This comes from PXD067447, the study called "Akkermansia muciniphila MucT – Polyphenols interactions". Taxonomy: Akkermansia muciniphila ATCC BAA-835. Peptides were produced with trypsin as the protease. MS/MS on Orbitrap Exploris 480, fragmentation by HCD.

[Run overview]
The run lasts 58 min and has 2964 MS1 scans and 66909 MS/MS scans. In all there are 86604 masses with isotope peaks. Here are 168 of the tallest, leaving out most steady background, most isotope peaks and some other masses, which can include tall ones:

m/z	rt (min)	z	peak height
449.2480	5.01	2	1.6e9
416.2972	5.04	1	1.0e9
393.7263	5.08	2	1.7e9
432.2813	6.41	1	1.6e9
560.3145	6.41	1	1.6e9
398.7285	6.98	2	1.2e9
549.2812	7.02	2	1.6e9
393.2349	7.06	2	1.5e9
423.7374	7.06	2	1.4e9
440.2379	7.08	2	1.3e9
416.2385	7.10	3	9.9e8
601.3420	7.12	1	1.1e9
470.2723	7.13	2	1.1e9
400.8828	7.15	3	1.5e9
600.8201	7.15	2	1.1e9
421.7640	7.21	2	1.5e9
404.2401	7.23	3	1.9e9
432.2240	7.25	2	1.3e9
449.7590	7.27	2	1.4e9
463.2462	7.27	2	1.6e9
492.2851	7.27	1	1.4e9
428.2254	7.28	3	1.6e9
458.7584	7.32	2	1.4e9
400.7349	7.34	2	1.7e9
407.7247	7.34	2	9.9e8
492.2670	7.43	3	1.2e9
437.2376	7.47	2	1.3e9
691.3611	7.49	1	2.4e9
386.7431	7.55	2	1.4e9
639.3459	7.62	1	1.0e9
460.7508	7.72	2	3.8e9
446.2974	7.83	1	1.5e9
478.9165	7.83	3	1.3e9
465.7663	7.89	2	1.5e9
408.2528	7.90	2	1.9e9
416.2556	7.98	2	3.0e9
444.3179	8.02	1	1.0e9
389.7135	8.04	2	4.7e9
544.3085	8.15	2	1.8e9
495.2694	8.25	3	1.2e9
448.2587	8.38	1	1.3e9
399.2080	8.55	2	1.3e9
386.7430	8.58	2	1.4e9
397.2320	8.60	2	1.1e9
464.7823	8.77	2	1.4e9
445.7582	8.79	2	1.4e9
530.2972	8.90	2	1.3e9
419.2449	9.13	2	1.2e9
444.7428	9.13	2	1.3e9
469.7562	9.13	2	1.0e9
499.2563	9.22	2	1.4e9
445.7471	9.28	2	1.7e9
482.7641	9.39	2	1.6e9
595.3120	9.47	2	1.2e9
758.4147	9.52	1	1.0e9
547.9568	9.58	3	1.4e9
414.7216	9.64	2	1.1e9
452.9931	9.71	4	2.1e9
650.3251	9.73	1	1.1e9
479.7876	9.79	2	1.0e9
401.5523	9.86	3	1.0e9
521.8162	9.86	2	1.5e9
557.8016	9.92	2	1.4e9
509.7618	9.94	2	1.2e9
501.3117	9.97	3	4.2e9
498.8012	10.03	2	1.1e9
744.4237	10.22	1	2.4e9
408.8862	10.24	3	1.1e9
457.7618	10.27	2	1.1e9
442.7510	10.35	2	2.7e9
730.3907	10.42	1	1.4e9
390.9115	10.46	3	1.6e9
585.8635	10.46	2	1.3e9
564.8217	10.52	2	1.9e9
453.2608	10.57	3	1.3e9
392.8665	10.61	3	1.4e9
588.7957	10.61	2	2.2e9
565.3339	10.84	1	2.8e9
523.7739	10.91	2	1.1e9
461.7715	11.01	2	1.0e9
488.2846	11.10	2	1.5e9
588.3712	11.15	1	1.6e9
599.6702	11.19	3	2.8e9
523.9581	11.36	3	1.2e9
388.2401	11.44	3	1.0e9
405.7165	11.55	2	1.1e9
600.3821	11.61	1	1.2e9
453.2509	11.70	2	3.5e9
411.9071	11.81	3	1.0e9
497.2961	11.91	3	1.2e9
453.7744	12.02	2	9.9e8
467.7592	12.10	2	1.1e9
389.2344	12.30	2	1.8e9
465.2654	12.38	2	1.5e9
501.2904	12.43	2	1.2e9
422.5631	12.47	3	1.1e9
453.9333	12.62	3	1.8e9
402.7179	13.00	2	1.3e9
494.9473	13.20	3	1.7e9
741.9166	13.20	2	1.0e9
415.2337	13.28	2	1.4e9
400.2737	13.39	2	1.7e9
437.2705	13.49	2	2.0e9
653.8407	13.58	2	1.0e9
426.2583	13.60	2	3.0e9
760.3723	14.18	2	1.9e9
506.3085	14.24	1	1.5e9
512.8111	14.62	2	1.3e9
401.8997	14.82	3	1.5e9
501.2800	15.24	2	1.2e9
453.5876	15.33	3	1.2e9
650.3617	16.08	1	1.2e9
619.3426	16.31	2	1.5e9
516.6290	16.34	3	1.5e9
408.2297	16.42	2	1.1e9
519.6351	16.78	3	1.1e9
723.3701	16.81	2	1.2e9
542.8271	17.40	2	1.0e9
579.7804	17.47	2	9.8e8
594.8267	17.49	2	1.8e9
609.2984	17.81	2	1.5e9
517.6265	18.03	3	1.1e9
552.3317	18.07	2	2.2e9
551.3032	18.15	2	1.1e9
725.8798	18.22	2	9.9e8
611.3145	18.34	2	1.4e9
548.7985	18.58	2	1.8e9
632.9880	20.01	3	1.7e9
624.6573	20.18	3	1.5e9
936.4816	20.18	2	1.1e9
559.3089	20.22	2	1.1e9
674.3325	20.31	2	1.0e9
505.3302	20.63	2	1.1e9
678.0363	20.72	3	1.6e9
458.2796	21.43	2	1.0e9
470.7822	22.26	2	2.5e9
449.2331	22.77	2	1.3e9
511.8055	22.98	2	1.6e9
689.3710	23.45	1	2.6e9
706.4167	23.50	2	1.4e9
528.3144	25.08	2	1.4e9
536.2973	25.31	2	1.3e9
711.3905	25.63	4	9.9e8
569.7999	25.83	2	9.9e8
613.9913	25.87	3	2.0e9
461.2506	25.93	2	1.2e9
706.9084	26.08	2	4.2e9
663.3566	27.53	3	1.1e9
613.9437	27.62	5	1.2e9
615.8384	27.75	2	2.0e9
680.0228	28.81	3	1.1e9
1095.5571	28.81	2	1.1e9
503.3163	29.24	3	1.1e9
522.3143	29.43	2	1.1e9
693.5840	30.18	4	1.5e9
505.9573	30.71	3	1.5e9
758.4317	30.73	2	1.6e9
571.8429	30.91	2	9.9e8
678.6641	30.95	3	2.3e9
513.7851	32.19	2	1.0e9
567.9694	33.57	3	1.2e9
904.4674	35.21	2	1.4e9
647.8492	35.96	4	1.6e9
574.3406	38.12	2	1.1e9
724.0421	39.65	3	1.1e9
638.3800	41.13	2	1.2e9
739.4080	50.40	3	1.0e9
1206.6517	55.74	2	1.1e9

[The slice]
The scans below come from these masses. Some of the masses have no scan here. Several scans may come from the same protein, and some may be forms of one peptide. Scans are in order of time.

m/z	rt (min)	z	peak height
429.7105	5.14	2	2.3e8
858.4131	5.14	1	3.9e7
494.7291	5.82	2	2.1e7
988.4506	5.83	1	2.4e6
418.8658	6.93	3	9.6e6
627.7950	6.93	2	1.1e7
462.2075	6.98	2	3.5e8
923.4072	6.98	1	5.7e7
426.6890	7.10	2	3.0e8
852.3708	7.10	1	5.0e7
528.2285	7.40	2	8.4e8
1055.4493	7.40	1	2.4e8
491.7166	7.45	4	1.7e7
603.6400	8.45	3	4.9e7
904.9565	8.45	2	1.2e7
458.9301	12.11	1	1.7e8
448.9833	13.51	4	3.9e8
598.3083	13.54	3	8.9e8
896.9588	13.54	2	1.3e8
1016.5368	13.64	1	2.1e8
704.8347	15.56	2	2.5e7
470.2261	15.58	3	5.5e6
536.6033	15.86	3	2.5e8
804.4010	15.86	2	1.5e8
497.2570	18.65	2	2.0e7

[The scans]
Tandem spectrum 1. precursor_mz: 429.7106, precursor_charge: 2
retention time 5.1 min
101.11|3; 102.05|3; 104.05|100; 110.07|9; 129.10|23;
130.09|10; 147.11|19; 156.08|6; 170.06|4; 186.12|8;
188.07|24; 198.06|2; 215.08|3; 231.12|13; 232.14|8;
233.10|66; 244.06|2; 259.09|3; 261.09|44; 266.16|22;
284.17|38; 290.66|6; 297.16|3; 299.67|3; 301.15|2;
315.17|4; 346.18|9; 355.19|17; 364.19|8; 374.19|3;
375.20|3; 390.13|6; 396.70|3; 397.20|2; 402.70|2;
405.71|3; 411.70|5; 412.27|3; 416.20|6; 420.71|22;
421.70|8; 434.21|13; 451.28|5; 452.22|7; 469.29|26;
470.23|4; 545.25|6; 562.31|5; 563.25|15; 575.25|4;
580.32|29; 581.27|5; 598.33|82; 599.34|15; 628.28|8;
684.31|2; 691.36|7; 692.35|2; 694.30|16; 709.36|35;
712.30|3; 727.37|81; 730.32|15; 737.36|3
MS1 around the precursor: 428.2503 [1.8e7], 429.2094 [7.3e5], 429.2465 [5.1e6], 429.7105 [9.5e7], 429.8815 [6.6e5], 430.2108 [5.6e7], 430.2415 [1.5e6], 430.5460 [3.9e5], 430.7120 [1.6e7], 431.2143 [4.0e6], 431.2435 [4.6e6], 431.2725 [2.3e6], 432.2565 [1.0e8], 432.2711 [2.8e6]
Candidate: MEEGKHK
Confidence: 99%
Peak annotations: 147.11 [y1], 284.17 [y2], 412.27 [y3], 469.29 [y4], 598.33 [y5], 299.67 [y5 2+], 727.37 [y6], 364.19 [y6 2+], 261.09 [b2], 390.13 [b3], 575.25 [b5], 712.30 [b6], 129.10 [y1-H2O], 130.09 [y1-NH3], 266.16 [y2-H2O], 451.28 [y4-H2O], 580.32 [y5-H2O], 290.66 [y5-H2O 2+], 709.36 [y6-H2O], 355.19 [y6-H2O 2+], 694.30 [b6-H2O], 233.10 [a2], 684.31 [a6], 420.71 [precursor-H2O 2+], 186.12 [GK internal], 259.09 [EE internal], 297.16 [EGK-H2O internal], 315.17 [EGK internal], 452.22 [EGKH internal], 101.11 [immonium K], 102.05 [immonium E], 104.05 [immonium M], 110.07 [immonium H]

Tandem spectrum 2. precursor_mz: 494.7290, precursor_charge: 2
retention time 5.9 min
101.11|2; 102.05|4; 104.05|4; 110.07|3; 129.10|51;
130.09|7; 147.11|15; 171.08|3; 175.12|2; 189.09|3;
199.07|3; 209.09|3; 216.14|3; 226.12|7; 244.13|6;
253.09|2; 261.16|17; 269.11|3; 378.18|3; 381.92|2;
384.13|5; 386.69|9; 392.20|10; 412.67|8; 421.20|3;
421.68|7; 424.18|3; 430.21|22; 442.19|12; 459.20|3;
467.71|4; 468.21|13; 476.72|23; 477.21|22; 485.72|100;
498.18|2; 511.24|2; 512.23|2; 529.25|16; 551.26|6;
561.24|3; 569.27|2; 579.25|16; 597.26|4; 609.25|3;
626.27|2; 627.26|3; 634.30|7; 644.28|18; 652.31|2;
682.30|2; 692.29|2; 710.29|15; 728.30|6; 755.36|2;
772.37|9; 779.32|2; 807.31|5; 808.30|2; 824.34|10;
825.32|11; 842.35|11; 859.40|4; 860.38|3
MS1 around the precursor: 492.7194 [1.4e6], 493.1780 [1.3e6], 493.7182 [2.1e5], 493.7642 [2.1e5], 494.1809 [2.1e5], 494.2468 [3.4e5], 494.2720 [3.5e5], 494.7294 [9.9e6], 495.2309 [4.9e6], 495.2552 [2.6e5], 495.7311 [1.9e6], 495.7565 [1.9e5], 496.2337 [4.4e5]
Candidate: ESKDHMNK
Confidence: 99%
Peak annotations: 147.11 [y1], 261.16 [y2], 392.20 [y3], 529.25 [y4], 644.28 [y5], 772.37 [y6], 386.69 [y6 2+], 859.40 [y7], 430.21 [y7 2+], 597.26 [b5], 728.30 [b6], 842.35 [b7], 129.10 [y1-H2O], 130.09 [y1-NH3], 244.13 [y2-NH3], 511.24 [y4-H2O], 512.23 [y4-NH3], 626.27 [y5-H2O], 627.26 [y5-NH3], 378.18 [y6-NH3 2+], 421.20 [y7-H2O 2+], 199.07 [b2-H2O], 442.19 [b4-H2O], 579.25 [b5-H2O], 710.29 [b6-H2O], 824.34 [b7-H2O], 825.32 [b7-NH3], 412.67 [b7-H2O 2+], 102.05 [a1], 189.09 [a2], 569.27 [a5], 485.72 [precursor-H2O 2+], 216.14 [SK internal], 253.09 [DH internal], 269.11 [HM internal], 384.13 [DHM internal], 498.18 [DHMN internal], 101.11 [immonium K], 104.05 [immonium M], 110.07 [immonium H]

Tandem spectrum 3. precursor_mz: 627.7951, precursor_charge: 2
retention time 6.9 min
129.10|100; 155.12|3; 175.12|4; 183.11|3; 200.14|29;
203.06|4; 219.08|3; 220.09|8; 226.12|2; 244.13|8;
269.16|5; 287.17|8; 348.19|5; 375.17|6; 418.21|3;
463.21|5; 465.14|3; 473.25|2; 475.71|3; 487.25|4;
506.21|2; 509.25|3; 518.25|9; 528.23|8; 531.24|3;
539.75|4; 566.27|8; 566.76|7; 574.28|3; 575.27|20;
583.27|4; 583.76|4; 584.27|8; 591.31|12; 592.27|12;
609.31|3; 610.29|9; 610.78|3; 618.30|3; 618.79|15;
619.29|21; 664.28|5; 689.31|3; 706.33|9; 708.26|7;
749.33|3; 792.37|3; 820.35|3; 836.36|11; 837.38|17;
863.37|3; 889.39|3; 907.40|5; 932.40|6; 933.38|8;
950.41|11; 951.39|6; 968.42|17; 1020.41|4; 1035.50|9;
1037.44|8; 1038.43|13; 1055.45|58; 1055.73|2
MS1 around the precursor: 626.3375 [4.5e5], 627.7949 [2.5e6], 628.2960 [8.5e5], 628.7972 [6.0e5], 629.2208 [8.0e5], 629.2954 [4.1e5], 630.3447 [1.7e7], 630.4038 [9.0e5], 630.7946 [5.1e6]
Candidate: AKSMMDKDKNS
Confidence: 99%
Peak annotations: 220.09 [y2], 348.19 [y3], 463.21 [y4], 591.31 [y5], 706.33 [y6], 837.38 [y7], 968.42 [y8], 1055.45 [y9], 528.23 [y9 2+], 592.27 [y10 2+], 200.14 [b2], 287.17 [b3], 418.21 [b4], 664.28 [b6], 792.37 [b7], 907.40 [b8], 1035.50 [b9], 518.25 [b9 2+], 575.27 [b10 2+], 203.06 [y2-NH3], 574.28 [y5-NH3], 689.31 [y6-NH3], 820.35 [y7-NH3], 950.41 [y8-H2O], 951.39 [y8-NH3], 475.71 [y8-H2O 2+], 1037.44 [y9-H2O], 1038.43 [y9-NH3], 583.27 [y10-H2O 2+], 583.76 [y10-NH3 2+], 183.11 [b2-NH3], 269.16 [b3-H2O], 531.24 [b5-H2O], 889.39 [b8-H2O], 509.25 [b9-H2O 2+], 566.27 [b10-H2O 2+], 566.76 [b10-NH3 2+], 618.79 [precursor-H2O 2+], 619.29 [precursor-NH3 2+], 219.08 [SM internal], 244.13 [DK internal], 375.17 [MDK internal], 465.14 [SMMD internal], 487.25 [DKDK internal], 506.21 [MMDK internal]

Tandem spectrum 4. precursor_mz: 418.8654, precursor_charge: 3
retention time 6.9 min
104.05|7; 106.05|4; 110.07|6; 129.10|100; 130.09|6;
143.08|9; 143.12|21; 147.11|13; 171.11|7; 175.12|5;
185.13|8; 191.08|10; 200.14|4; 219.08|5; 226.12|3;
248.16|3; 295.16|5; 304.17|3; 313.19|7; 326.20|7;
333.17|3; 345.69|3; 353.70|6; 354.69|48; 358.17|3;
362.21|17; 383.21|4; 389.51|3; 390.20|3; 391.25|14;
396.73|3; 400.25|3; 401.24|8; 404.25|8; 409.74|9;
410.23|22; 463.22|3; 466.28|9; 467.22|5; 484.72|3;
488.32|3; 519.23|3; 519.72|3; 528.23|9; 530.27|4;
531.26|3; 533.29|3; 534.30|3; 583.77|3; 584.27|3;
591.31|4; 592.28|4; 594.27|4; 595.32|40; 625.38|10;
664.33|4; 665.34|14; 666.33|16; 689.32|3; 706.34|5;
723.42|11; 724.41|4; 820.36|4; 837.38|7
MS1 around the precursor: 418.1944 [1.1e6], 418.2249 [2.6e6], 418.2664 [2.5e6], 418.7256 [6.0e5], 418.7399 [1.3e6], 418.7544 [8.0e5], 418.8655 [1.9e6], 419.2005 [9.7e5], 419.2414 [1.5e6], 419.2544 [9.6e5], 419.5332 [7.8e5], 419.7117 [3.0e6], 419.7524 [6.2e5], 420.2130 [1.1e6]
The same neutral mass as scan 3, in a different charge state and at about the same time. Shared peaks include scan 3's b2, y4, y5, y6, y7, y9 2+ and y10 2+.
Candidate: AKSMMDKDKNS
Confidence: 90%
Peak annotations: 106.05 [y1], 463.22 [y4], 591.31 [y5], 706.34 [y6], 837.38 [y7], 484.72 [y8 2+], 528.23 [y9 2+], 592.28 [y10 2+], 200.14 [b2], 689.32 [y6-NH3], 820.36 [y7-NH3], 519.23 [y9-H2O 2+], 519.72 [y9-NH3 2+], 583.77 [y10-NH3 2+], 104.05 [immonium M], 584.27 [y10-NH3 2+ 13C]

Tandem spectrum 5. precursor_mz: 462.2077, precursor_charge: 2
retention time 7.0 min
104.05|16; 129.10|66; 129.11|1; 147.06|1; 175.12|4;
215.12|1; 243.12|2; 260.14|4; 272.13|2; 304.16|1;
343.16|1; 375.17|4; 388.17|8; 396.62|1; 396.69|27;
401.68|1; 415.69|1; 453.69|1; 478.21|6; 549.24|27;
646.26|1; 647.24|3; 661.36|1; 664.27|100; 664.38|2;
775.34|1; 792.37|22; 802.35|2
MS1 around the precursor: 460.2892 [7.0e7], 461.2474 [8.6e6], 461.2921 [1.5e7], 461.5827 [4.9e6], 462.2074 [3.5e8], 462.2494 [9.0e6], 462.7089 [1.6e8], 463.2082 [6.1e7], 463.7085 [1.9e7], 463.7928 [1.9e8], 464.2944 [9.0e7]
Candidate: MKDAC[+71.0371]ER
Confidence: 90%
Peak annotations: 175.12 [y1], 304.16 [y2], 478.21 [y3], 549.24 [y4], 664.27 [y5], 792.37 [y6], 396.69 [y6 2+], 260.14 [b2], 375.17 [b3], 646.26 [y5-H2O], 647.24 [y5-NH3], 775.34 [y6-NH3], 388.17 [y6-NH3 2+], 243.12 [b2-NH3], 453.69 [precursor-NH3 2+], 104.05 [immonium M]

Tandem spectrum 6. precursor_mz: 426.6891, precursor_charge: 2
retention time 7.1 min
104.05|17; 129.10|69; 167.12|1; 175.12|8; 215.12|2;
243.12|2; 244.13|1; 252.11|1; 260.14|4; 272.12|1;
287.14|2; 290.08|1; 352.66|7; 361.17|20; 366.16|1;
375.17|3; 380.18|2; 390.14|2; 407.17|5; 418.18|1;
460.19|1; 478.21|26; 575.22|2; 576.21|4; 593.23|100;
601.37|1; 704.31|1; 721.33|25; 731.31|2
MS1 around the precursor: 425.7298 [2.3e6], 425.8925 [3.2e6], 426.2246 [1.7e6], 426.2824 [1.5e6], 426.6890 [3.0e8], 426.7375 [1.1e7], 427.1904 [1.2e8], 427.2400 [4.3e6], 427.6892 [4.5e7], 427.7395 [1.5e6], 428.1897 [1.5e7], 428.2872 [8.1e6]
Relative to scan 5, the neutral mass is about 71.04 Da lighter. The peaks in common include scan 5's b2, b3 and y1. Shifted by that mass, divided by the ion's charge: that scan's y3 to 407.17, y4 to 478.21, y5 to 593.23, y6 to 721.33, y6 2+ to 361.17.
Candidate: MKDACER
Confidence: 99%
Peak annotations: 175.12 [y1], 407.17 [y3], 478.21 [y4], 593.23 [y5], 721.33 [y6], 361.17 [y6 2+], 260.14 [b2], 375.17 [b3], 287.14 [y2-NH3], 390.14 [y3-NH3], 575.22 [y5-H2O], 576.21 [y5-NH3], 704.31 [y6-NH3], 352.66 [y6-NH3 2+], 243.12 [b2-NH3], 418.18 [precursor-NH3 2+], 244.13 [KD internal], 290.08 [DAC internal], 104.05 [immonium M]

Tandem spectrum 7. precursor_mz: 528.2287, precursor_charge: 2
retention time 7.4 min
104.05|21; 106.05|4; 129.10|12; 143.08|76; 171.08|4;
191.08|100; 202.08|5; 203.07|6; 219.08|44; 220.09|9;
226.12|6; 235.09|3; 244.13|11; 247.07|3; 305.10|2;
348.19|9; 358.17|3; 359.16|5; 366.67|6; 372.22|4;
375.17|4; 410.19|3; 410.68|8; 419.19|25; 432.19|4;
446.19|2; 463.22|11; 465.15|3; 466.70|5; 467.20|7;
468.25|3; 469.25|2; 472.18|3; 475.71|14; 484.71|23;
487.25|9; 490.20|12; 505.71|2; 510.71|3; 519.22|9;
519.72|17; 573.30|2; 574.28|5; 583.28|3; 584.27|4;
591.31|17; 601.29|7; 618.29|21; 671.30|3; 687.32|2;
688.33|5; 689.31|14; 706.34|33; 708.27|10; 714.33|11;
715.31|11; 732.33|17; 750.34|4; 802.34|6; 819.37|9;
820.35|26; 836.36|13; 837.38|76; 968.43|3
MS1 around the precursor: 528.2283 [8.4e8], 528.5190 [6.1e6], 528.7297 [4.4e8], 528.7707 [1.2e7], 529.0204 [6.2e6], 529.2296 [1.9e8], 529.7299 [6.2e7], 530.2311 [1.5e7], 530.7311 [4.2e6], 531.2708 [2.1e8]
Compared with scan 4, this peptide measures about 199.13 Da lighter. Recurring here: that scan's y1, y4, y5, y6, y7 and y8 2+.
Candidate: SMMDKDKNS
Confidence: 99%
Peak annotations: 106.05 [y1], 220.09 [y2], 348.19 [y3], 463.22 [y4], 591.31 [y5], 706.34 [y6], 837.38 [y7], 419.19 [y7 2+], 484.71 [y8 2+], 219.08 [b2], 465.15 [b4], 708.27 [b6], 836.36 [b7], 475.71 [b8 2+], 202.08 [y2-H2O], 203.07 [y2-NH3], 446.19 [y4-NH3], 573.30 [y5-H2O], 574.28 [y5-NH3], 688.33 [y6-H2O], 689.31 [y6-NH3], 819.37 [y7-H2O], 820.35 [y7-NH3], 410.19 [y7-H2O 2+], 410.68 [y7-NH3 2+], 466.70 [b8-H2O 2+], 467.20 [b8-NH3 2+], 191.08 [a2], 519.22 [precursor-H2O 2+], 519.72 [precursor-NH3 2+], 244.13 [DK internal], 247.07 [MD internal], 359.16 [DKD internal], 372.22 [KDK internal], 375.17 [MDK internal], 487.25 [DKDK internal], 490.20 [MDKD internal], 104.05 [immonium M]

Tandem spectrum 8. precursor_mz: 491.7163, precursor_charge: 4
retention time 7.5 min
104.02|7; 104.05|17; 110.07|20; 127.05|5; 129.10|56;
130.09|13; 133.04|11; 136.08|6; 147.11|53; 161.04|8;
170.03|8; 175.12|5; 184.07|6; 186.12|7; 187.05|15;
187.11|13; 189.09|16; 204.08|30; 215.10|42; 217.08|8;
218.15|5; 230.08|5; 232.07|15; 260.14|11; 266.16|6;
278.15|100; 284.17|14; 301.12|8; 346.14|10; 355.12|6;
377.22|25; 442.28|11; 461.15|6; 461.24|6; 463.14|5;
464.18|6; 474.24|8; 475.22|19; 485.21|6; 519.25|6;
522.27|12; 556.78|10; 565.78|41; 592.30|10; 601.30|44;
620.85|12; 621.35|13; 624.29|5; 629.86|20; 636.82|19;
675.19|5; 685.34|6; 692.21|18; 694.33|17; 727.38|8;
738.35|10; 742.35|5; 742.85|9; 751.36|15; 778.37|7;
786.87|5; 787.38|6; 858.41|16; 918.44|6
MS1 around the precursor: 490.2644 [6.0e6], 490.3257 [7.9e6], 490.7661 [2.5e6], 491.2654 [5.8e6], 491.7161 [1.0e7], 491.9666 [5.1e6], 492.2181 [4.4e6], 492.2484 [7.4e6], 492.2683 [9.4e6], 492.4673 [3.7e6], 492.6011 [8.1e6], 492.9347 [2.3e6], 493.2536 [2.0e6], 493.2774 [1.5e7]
Against scan 1, this peptide measures about 1105.43 Da heavier. Shared peaks include scan 1's y1, y2 and y6.
Candidate: GC[+71.0371]GCANDAASGKMEEGKHK
Confidence: 70%
Peak annotations: 147.11 [y1], 284.17 [y2], 727.38 [y6], 858.41 [y7], 522.27 [y9 2+], 565.78 [y10 2+], 601.30 [y11 2+], 636.82 [y12 2+], 694.33 [y13 2+], 751.36 [y14 2+], 786.87 [y15 2+], 232.07 [b2], 463.14 [b5], 692.21 [b7], 129.10 [y1-H2O], 130.09 [y1-NH3], 266.16 [y2-H2O], 556.78 [y10-H2O 2+], 592.30 [y11-H2O 2+], 742.35 [y14-H2O 2+], 675.19 [b7-NH3], 204.08 [a2], 133.04 [GC-CO internal], 161.04 [GC internal], 186.12 [GK internal], 230.08 [ND internal], 260.14 [KM internal], 104.05 [immonium M], 110.07 [immonium H], 742.85 [y14-H2O 2+ 13C], 787.38 [y15 2+ 13C]

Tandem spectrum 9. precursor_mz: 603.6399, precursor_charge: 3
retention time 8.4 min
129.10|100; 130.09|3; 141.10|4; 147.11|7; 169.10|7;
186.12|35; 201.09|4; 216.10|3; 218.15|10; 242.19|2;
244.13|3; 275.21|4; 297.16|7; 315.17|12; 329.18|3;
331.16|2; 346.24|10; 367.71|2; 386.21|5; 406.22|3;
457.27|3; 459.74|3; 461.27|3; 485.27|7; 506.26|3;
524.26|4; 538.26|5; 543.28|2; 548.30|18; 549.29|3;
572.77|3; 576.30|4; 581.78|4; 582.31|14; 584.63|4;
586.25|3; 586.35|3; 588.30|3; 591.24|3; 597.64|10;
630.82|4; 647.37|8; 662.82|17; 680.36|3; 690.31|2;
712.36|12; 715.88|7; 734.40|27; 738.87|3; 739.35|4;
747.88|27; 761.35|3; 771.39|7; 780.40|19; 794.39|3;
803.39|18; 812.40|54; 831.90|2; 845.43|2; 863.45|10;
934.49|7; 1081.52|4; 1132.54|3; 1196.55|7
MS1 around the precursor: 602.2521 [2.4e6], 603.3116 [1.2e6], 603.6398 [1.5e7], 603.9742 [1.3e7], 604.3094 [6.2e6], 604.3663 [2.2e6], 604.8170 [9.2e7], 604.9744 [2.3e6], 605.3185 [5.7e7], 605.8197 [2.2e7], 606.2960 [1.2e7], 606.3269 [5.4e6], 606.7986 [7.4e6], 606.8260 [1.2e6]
Candidate: GKEAVKDM[+15.9949]AESVSDKAK
Confidence: 99%
Peak annotations: 147.11 [y1], 218.15 [y2], 346.24 [y3], 461.27 [y4], 548.30 [y5], 647.37 [y6], 734.40 [y7], 367.71 [y7 2+], 863.45 [y8], 934.49 [y9], 1081.52 [y10], 1196.55 [y11], 662.82 [y12 2+], 712.36 [y13 2+], 747.88 [y14 2+], 812.40 [y15 2+], 584.63 [y16 3+], 186.12 [b2], 315.17 [b3], 386.21 [b4], 485.27 [b5], 538.26 [b10 2+], 581.78 [b11 2+], 831.90 [b16 2+], 129.10 [y1-H2O], 130.09 [y1-NH3], 1132.54 [y11-CH4SO], 630.82 [y12-CH4SO 2+], 680.36 [y13-CH4SO 2+], 715.88 [y14-CH4SO 2+], 738.87 [y14-H2O 2+], 780.40 [y15-CH4SO 2+], 803.39 [y15-H2O 2+], 169.10 [b2-NH3], 297.16 [b3-H2O], 572.77 [b11-H2O 2+], 582.31 [precursor-CH4SO 3+], 597.64 [precursor-H2O 3+], 201.09 [EA internal], 244.13 [KD internal], 329.18 [KEA internal], 331.16 [SDK internal]

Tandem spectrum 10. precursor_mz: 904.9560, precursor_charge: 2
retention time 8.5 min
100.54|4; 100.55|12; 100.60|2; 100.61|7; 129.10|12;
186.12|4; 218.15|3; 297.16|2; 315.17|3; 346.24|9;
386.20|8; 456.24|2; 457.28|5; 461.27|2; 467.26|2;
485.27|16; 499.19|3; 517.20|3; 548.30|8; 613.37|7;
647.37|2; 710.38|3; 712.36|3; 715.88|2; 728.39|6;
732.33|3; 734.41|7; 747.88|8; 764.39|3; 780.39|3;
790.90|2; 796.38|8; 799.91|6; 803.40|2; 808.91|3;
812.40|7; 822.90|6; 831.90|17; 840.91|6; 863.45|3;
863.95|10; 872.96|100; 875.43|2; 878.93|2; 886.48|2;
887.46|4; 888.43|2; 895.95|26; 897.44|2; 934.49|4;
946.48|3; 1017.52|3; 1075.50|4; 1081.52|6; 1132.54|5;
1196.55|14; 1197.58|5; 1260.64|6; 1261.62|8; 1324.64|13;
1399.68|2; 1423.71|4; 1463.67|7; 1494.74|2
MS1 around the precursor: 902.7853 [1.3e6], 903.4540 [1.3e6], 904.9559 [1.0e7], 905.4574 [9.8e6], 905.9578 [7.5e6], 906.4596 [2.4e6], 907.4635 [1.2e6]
Same neutral mass as scan 9, in a different charge state and at about the same time. The peaks in common include scan 9's y7, y8, y9, y10, y11, y13 2+, y14 2+ and y15 2+.
Candidate: GKEAVKDM[+15.9949]AESVSDKAK
Confidence: 99%
Peak annotations: 218.15 [y2], 346.24 [y3], 461.27 [y4], 548.30 [y5], 647.37 [y6], 734.41 [y7], 863.45 [y8], 934.49 [y9], 1081.52 [y10], 1196.55 [y11], 1324.64 [y12], 1423.71 [y13], 712.36 [y13 2+], 1494.74 [y14], 747.88 [y14 2+], 812.40 [y15 2+], 186.12 [b2], 315.17 [b3], 386.20 [b4], 485.27 [b5], 613.37 [b6], 728.39 [b7], 875.43 [b8], 946.48 [b9], 1075.50 [b10], 1261.62 [b12], 1463.67 [b14], 732.33 [b14 2+], 796.38 [b15 2+], 831.90 [b16 2+], 129.10 [y1-H2O], 1017.52 [y10-CH4SO], 1132.54 [y11-CH4SO], 1260.64 [y12-CH4SO], 715.88 [y14-CH4SO 2+], 803.40 [y15-H2O 2+], 297.16 [b3-H2O], 467.26 [b5-H2O], 710.38 [b7-H2O], 1399.68 [b14-CH4SO], 822.90 [b16-H2O 2+], 457.28 [a5], 872.96 [precursor-CH4SO 2+], 895.95 [precursor-H2O 2+]

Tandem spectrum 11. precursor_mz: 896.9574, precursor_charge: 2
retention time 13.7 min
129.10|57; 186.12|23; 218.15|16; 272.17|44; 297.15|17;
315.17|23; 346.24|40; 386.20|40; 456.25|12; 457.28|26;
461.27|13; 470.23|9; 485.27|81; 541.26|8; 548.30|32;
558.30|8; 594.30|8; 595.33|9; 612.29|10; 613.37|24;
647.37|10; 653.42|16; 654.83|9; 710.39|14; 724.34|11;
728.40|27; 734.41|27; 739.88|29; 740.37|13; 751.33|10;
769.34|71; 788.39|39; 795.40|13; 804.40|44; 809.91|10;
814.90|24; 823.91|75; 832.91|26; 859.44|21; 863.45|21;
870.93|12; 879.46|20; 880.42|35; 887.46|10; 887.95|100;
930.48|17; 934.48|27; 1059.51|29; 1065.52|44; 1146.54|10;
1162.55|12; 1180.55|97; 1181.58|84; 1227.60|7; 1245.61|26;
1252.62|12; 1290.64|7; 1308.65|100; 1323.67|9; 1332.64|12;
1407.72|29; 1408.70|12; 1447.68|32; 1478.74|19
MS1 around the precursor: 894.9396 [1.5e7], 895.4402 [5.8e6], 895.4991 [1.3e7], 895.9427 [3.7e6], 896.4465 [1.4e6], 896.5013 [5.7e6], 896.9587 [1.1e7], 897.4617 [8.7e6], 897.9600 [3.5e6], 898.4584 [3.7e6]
Relative to scan 10, this peptide measures about 16.00 Da lighter. Shared peaks include scan 10's y2, y3, y4, y5, y6, y7, y8 and y9. Shifted by that mass: scan 10's b8 to 859.44, b9 to 930.48, b10 to 1059.51, b12 to 1245.61, b14 to 1447.68.
Candidate: GKEAVKDMAESVSDKAK
Confidence: 99%
Peak annotations: 218.15 [y2], 346.24 [y3], 461.27 [y4], 548.30 [y5], 647.37 [y6], 734.41 [y7], 863.45 [y8], 934.48 [y9], 1065.52 [y10], 1180.55 [y11], 1308.65 [y12], 654.83 [y12 2+], 1407.72 [y13], 1478.74 [y14], 739.88 [y14 2+], 804.40 [y15 2+], 186.12 [b2], 315.17 [b3], 386.20 [b4], 485.27 [b5], 613.37 [b6], 728.40 [b7], 859.44 [b8], 930.48 [b9], 1059.51 [b10], 1146.54 [b11], 1245.61 [b12], 1332.64 [b13], 1447.68 [b14], 724.34 [b14 2+], 788.39 [b15 2+], 823.91 [b16 2+], 129.10 [y1-H2O], 1162.55 [y11-H2O], 1290.64 [y12-H2O], 795.40 [y15-H2O 2+], 297.15 [b3-H2O], 710.39 [b7-H2O], 1227.60 [b12-H2O], 814.90 [b16-H2O 2+], 457.28 [a5], 887.95 [precursor-H2O 2+]

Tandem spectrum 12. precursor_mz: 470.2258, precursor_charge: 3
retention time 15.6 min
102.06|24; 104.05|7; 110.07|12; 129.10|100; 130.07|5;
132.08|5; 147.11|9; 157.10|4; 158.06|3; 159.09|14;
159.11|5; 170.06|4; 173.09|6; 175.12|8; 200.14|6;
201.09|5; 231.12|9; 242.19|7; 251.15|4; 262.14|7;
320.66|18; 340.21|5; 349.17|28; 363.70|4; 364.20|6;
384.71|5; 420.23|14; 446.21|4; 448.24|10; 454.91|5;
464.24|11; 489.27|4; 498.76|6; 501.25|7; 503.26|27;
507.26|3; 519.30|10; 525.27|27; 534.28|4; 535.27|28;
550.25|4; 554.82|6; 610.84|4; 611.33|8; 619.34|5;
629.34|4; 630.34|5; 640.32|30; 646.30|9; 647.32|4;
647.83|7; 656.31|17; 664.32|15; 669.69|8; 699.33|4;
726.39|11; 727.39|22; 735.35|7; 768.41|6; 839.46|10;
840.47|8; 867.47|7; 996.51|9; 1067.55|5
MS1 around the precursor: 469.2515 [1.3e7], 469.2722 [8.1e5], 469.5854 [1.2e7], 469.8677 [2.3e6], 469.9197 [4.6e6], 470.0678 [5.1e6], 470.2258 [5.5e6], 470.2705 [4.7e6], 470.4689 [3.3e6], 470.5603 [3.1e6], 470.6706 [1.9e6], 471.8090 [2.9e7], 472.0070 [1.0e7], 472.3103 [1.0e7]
Candidate: EAVKDMAESVSDK
Confidence: 99%
Peak annotations: 147.11 [y1], 262.14 [y2], 349.17 [y3], 448.24 [y4], 535.27 [y5], 664.32 [y6], 735.35 [y7], 640.32 [y12 2+], 201.09 [b2], 129.10 [y1-H2O], 646.30 [y6-H2O], 525.27 [b5-H2O], 656.31 [b6-H2O], 102.06 [a1], 173.09 [a2], 446.21 [KDMA internal], 104.05 [immonium M]

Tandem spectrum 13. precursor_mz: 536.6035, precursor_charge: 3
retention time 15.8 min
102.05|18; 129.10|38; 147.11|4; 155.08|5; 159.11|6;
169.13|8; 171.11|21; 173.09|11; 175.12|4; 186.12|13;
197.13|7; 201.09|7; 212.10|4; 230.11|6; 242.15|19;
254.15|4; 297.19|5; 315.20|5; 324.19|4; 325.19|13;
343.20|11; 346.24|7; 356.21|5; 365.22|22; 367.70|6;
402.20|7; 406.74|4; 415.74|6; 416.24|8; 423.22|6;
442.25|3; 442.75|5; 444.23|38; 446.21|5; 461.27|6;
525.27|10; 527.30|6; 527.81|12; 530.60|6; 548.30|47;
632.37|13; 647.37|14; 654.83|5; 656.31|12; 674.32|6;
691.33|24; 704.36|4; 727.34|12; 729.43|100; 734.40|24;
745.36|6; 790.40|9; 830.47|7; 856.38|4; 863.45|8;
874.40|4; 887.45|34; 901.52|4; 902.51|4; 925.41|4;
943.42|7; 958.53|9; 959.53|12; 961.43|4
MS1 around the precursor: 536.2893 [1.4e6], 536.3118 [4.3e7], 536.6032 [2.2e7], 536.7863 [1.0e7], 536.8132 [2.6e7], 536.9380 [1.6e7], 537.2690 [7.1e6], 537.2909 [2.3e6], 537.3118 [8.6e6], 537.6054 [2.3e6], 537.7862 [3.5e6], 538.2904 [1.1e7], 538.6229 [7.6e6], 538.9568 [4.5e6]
Relative to scan 11, this peptide measures about 185.11 Da lighter. Recurring here: that scan's y3, y4, y5, y6, y7, y8 and y12 2+. Moved by the same mass: that scan's b4 to 201.09 (b2 here), b8 to 674.32 (b6 here), b9 to 745.36 (b7 here), b10 to 874.40 (b8 here), b11 to 961.43 (b9 here).
Candidate: EAVKDMAESVSDKAK
Confidence: 99%
Peak annotations: 147.11 [y1], 346.24 [y3], 461.27 [y4], 548.30 [y5], 647.37 [y6], 324.19 [y6 2+], 734.40 [y7], 367.70 [y7 2+], 863.45 [y8], 654.83 [y12 2+], 704.36 [y13 2+], 201.09 [b2], 674.32 [b6], 745.36 [b7], 874.40 [b8], 961.43 [b9], 129.10 [y1-H2O], 423.22 [y8-H2O 2+], 525.27 [b5-H2O], 656.31 [b6-H2O], 727.34 [b7-H2O], 856.38 [b8-H2O], 943.42 [b9-H2O], 102.05 [a1], 173.09 [a2], 530.60 [precursor-H2O 3+], 402.20 [SDKA internal], 446.21 [KDMA internal]
Further peaks fit a co-eluting peptide: LGATPGTVTVR (2+), giving 171.11 [b2], 175.12 [y1], 242.15 [b3], 343.20 [b4], 632.37 [y6], 729.43 [y7], 830.47 [y8], 958.53 [y10]

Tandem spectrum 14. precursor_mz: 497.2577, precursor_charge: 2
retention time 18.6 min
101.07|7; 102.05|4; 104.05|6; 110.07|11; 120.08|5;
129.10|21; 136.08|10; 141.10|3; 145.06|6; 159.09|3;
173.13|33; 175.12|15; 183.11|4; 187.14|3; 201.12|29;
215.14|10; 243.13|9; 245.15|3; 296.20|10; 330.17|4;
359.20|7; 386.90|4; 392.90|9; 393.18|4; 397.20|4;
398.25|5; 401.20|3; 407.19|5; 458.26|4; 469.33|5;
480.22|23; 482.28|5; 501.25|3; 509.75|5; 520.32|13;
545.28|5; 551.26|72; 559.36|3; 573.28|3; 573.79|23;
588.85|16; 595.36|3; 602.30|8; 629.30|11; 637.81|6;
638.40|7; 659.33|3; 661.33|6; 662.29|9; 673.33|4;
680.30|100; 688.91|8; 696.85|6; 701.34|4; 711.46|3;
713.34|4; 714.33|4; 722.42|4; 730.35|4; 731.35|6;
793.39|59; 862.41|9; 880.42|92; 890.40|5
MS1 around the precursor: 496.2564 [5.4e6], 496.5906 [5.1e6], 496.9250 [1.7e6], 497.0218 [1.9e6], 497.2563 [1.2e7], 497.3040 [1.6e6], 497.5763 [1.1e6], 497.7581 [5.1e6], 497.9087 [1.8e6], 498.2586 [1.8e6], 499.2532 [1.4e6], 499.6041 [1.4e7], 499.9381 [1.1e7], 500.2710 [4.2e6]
Candidate: ISIEASSMR
Confidence: 99%
Peak annotations: 175.12 [y1], 480.22 [y4], 551.26 [y5], 680.30 [y6], 793.39 [y7], 397.20 [y7 2+], 880.42 [y8], 201.12 [b2], 662.29 [y6-H2O], 862.41 [y8-H2O], 183.11 [b2-H2O], 296.20 [b3-H2O], 173.13 [a2], 215.14 [IE-CO internal], 243.13 [IE internal], 330.17 [SIE internal], 401.20 [SIEA internal], 102.05 [immonium E], 104.05 [immonium M]

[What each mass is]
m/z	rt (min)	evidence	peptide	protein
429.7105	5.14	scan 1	MEEGKHK	Uncharacterized protein (B2UQI1)
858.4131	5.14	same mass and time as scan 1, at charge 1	MEEGKHK	Uncharacterized protein (B2UQI1)
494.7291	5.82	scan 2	ESKDHMNK	Uncharacterized protein (B2UQI1)
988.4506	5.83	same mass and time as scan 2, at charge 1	ESKDHMNK	Uncharacterized protein (B2UQI1)
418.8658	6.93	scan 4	AKSMMDKDKNS	Uncharacterized protein (B2UQI1)
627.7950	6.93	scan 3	AKSMMDKDKNS	Uncharacterized protein (B2UQI1)
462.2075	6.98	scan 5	MKDAC[+71.0371]ER	Uncharacterized protein (B2UQI1)
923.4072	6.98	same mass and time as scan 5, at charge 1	MKDAC[+71.0371]ER	Uncharacterized protein (B2UQI1)
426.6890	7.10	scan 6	MKDACER	Uncharacterized protein (B2UQI1)
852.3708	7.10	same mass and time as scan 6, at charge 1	MKDACER	Uncharacterized protein (B2UQI1)
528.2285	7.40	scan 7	SMMDKDKNS	Uncharacterized protein (B2UQI1)
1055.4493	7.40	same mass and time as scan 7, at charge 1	SMMDKDKNS	Uncharacterized protein (B2UQI1)
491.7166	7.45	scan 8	GC[+71.0371]GCANDAASGKMEEGKHK (uncertain)	Uncharacterized protein (B2UQI1), if the peptide is right
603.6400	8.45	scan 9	GKEAVKDM[+15.9949]AESVSDKAK	Uncharacterized protein (B2UQI1)
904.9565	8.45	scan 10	GKEAVKDM[+15.9949]AESVSDKAK	Uncharacterized protein (B2UQI1)
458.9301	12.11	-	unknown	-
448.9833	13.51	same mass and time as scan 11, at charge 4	GKEAVKDMAESVSDKAK	Uncharacterized protein (B2UQI1)
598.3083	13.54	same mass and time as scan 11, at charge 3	GKEAVKDMAESVSDKAK	Uncharacterized protein (B2UQI1)
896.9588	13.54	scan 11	GKEAVKDMAESVSDKAK	Uncharacterized protein (B2UQI1)
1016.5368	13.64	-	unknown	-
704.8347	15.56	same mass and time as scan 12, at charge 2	EAVKDMAESVSDK	Uncharacterized protein (B2UQI1)
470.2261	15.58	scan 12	EAVKDMAESVSDK	Uncharacterized protein (B2UQI1)
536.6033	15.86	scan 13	EAVKDMAESVSDKAK	Uncharacterized protein (B2UQI1)
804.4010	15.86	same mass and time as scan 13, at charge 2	EAVKDMAESVSDKAK	Uncharacterized protein (B2UQI1)
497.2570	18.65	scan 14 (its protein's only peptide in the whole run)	ISIEASSMR	Uncharacterized protein (B2URC1) (rests on one peptide)

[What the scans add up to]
- Scans 1, 2, 3, 4, 5, 6, 7, 9, 10, 11, 12 and 13: 8 peptides of Uncharacterized protein (Amuc_0883, B2UQI1). These scans cover residues 3-10 and 23-62 of its 62 residues. Scan 8 may belong here too.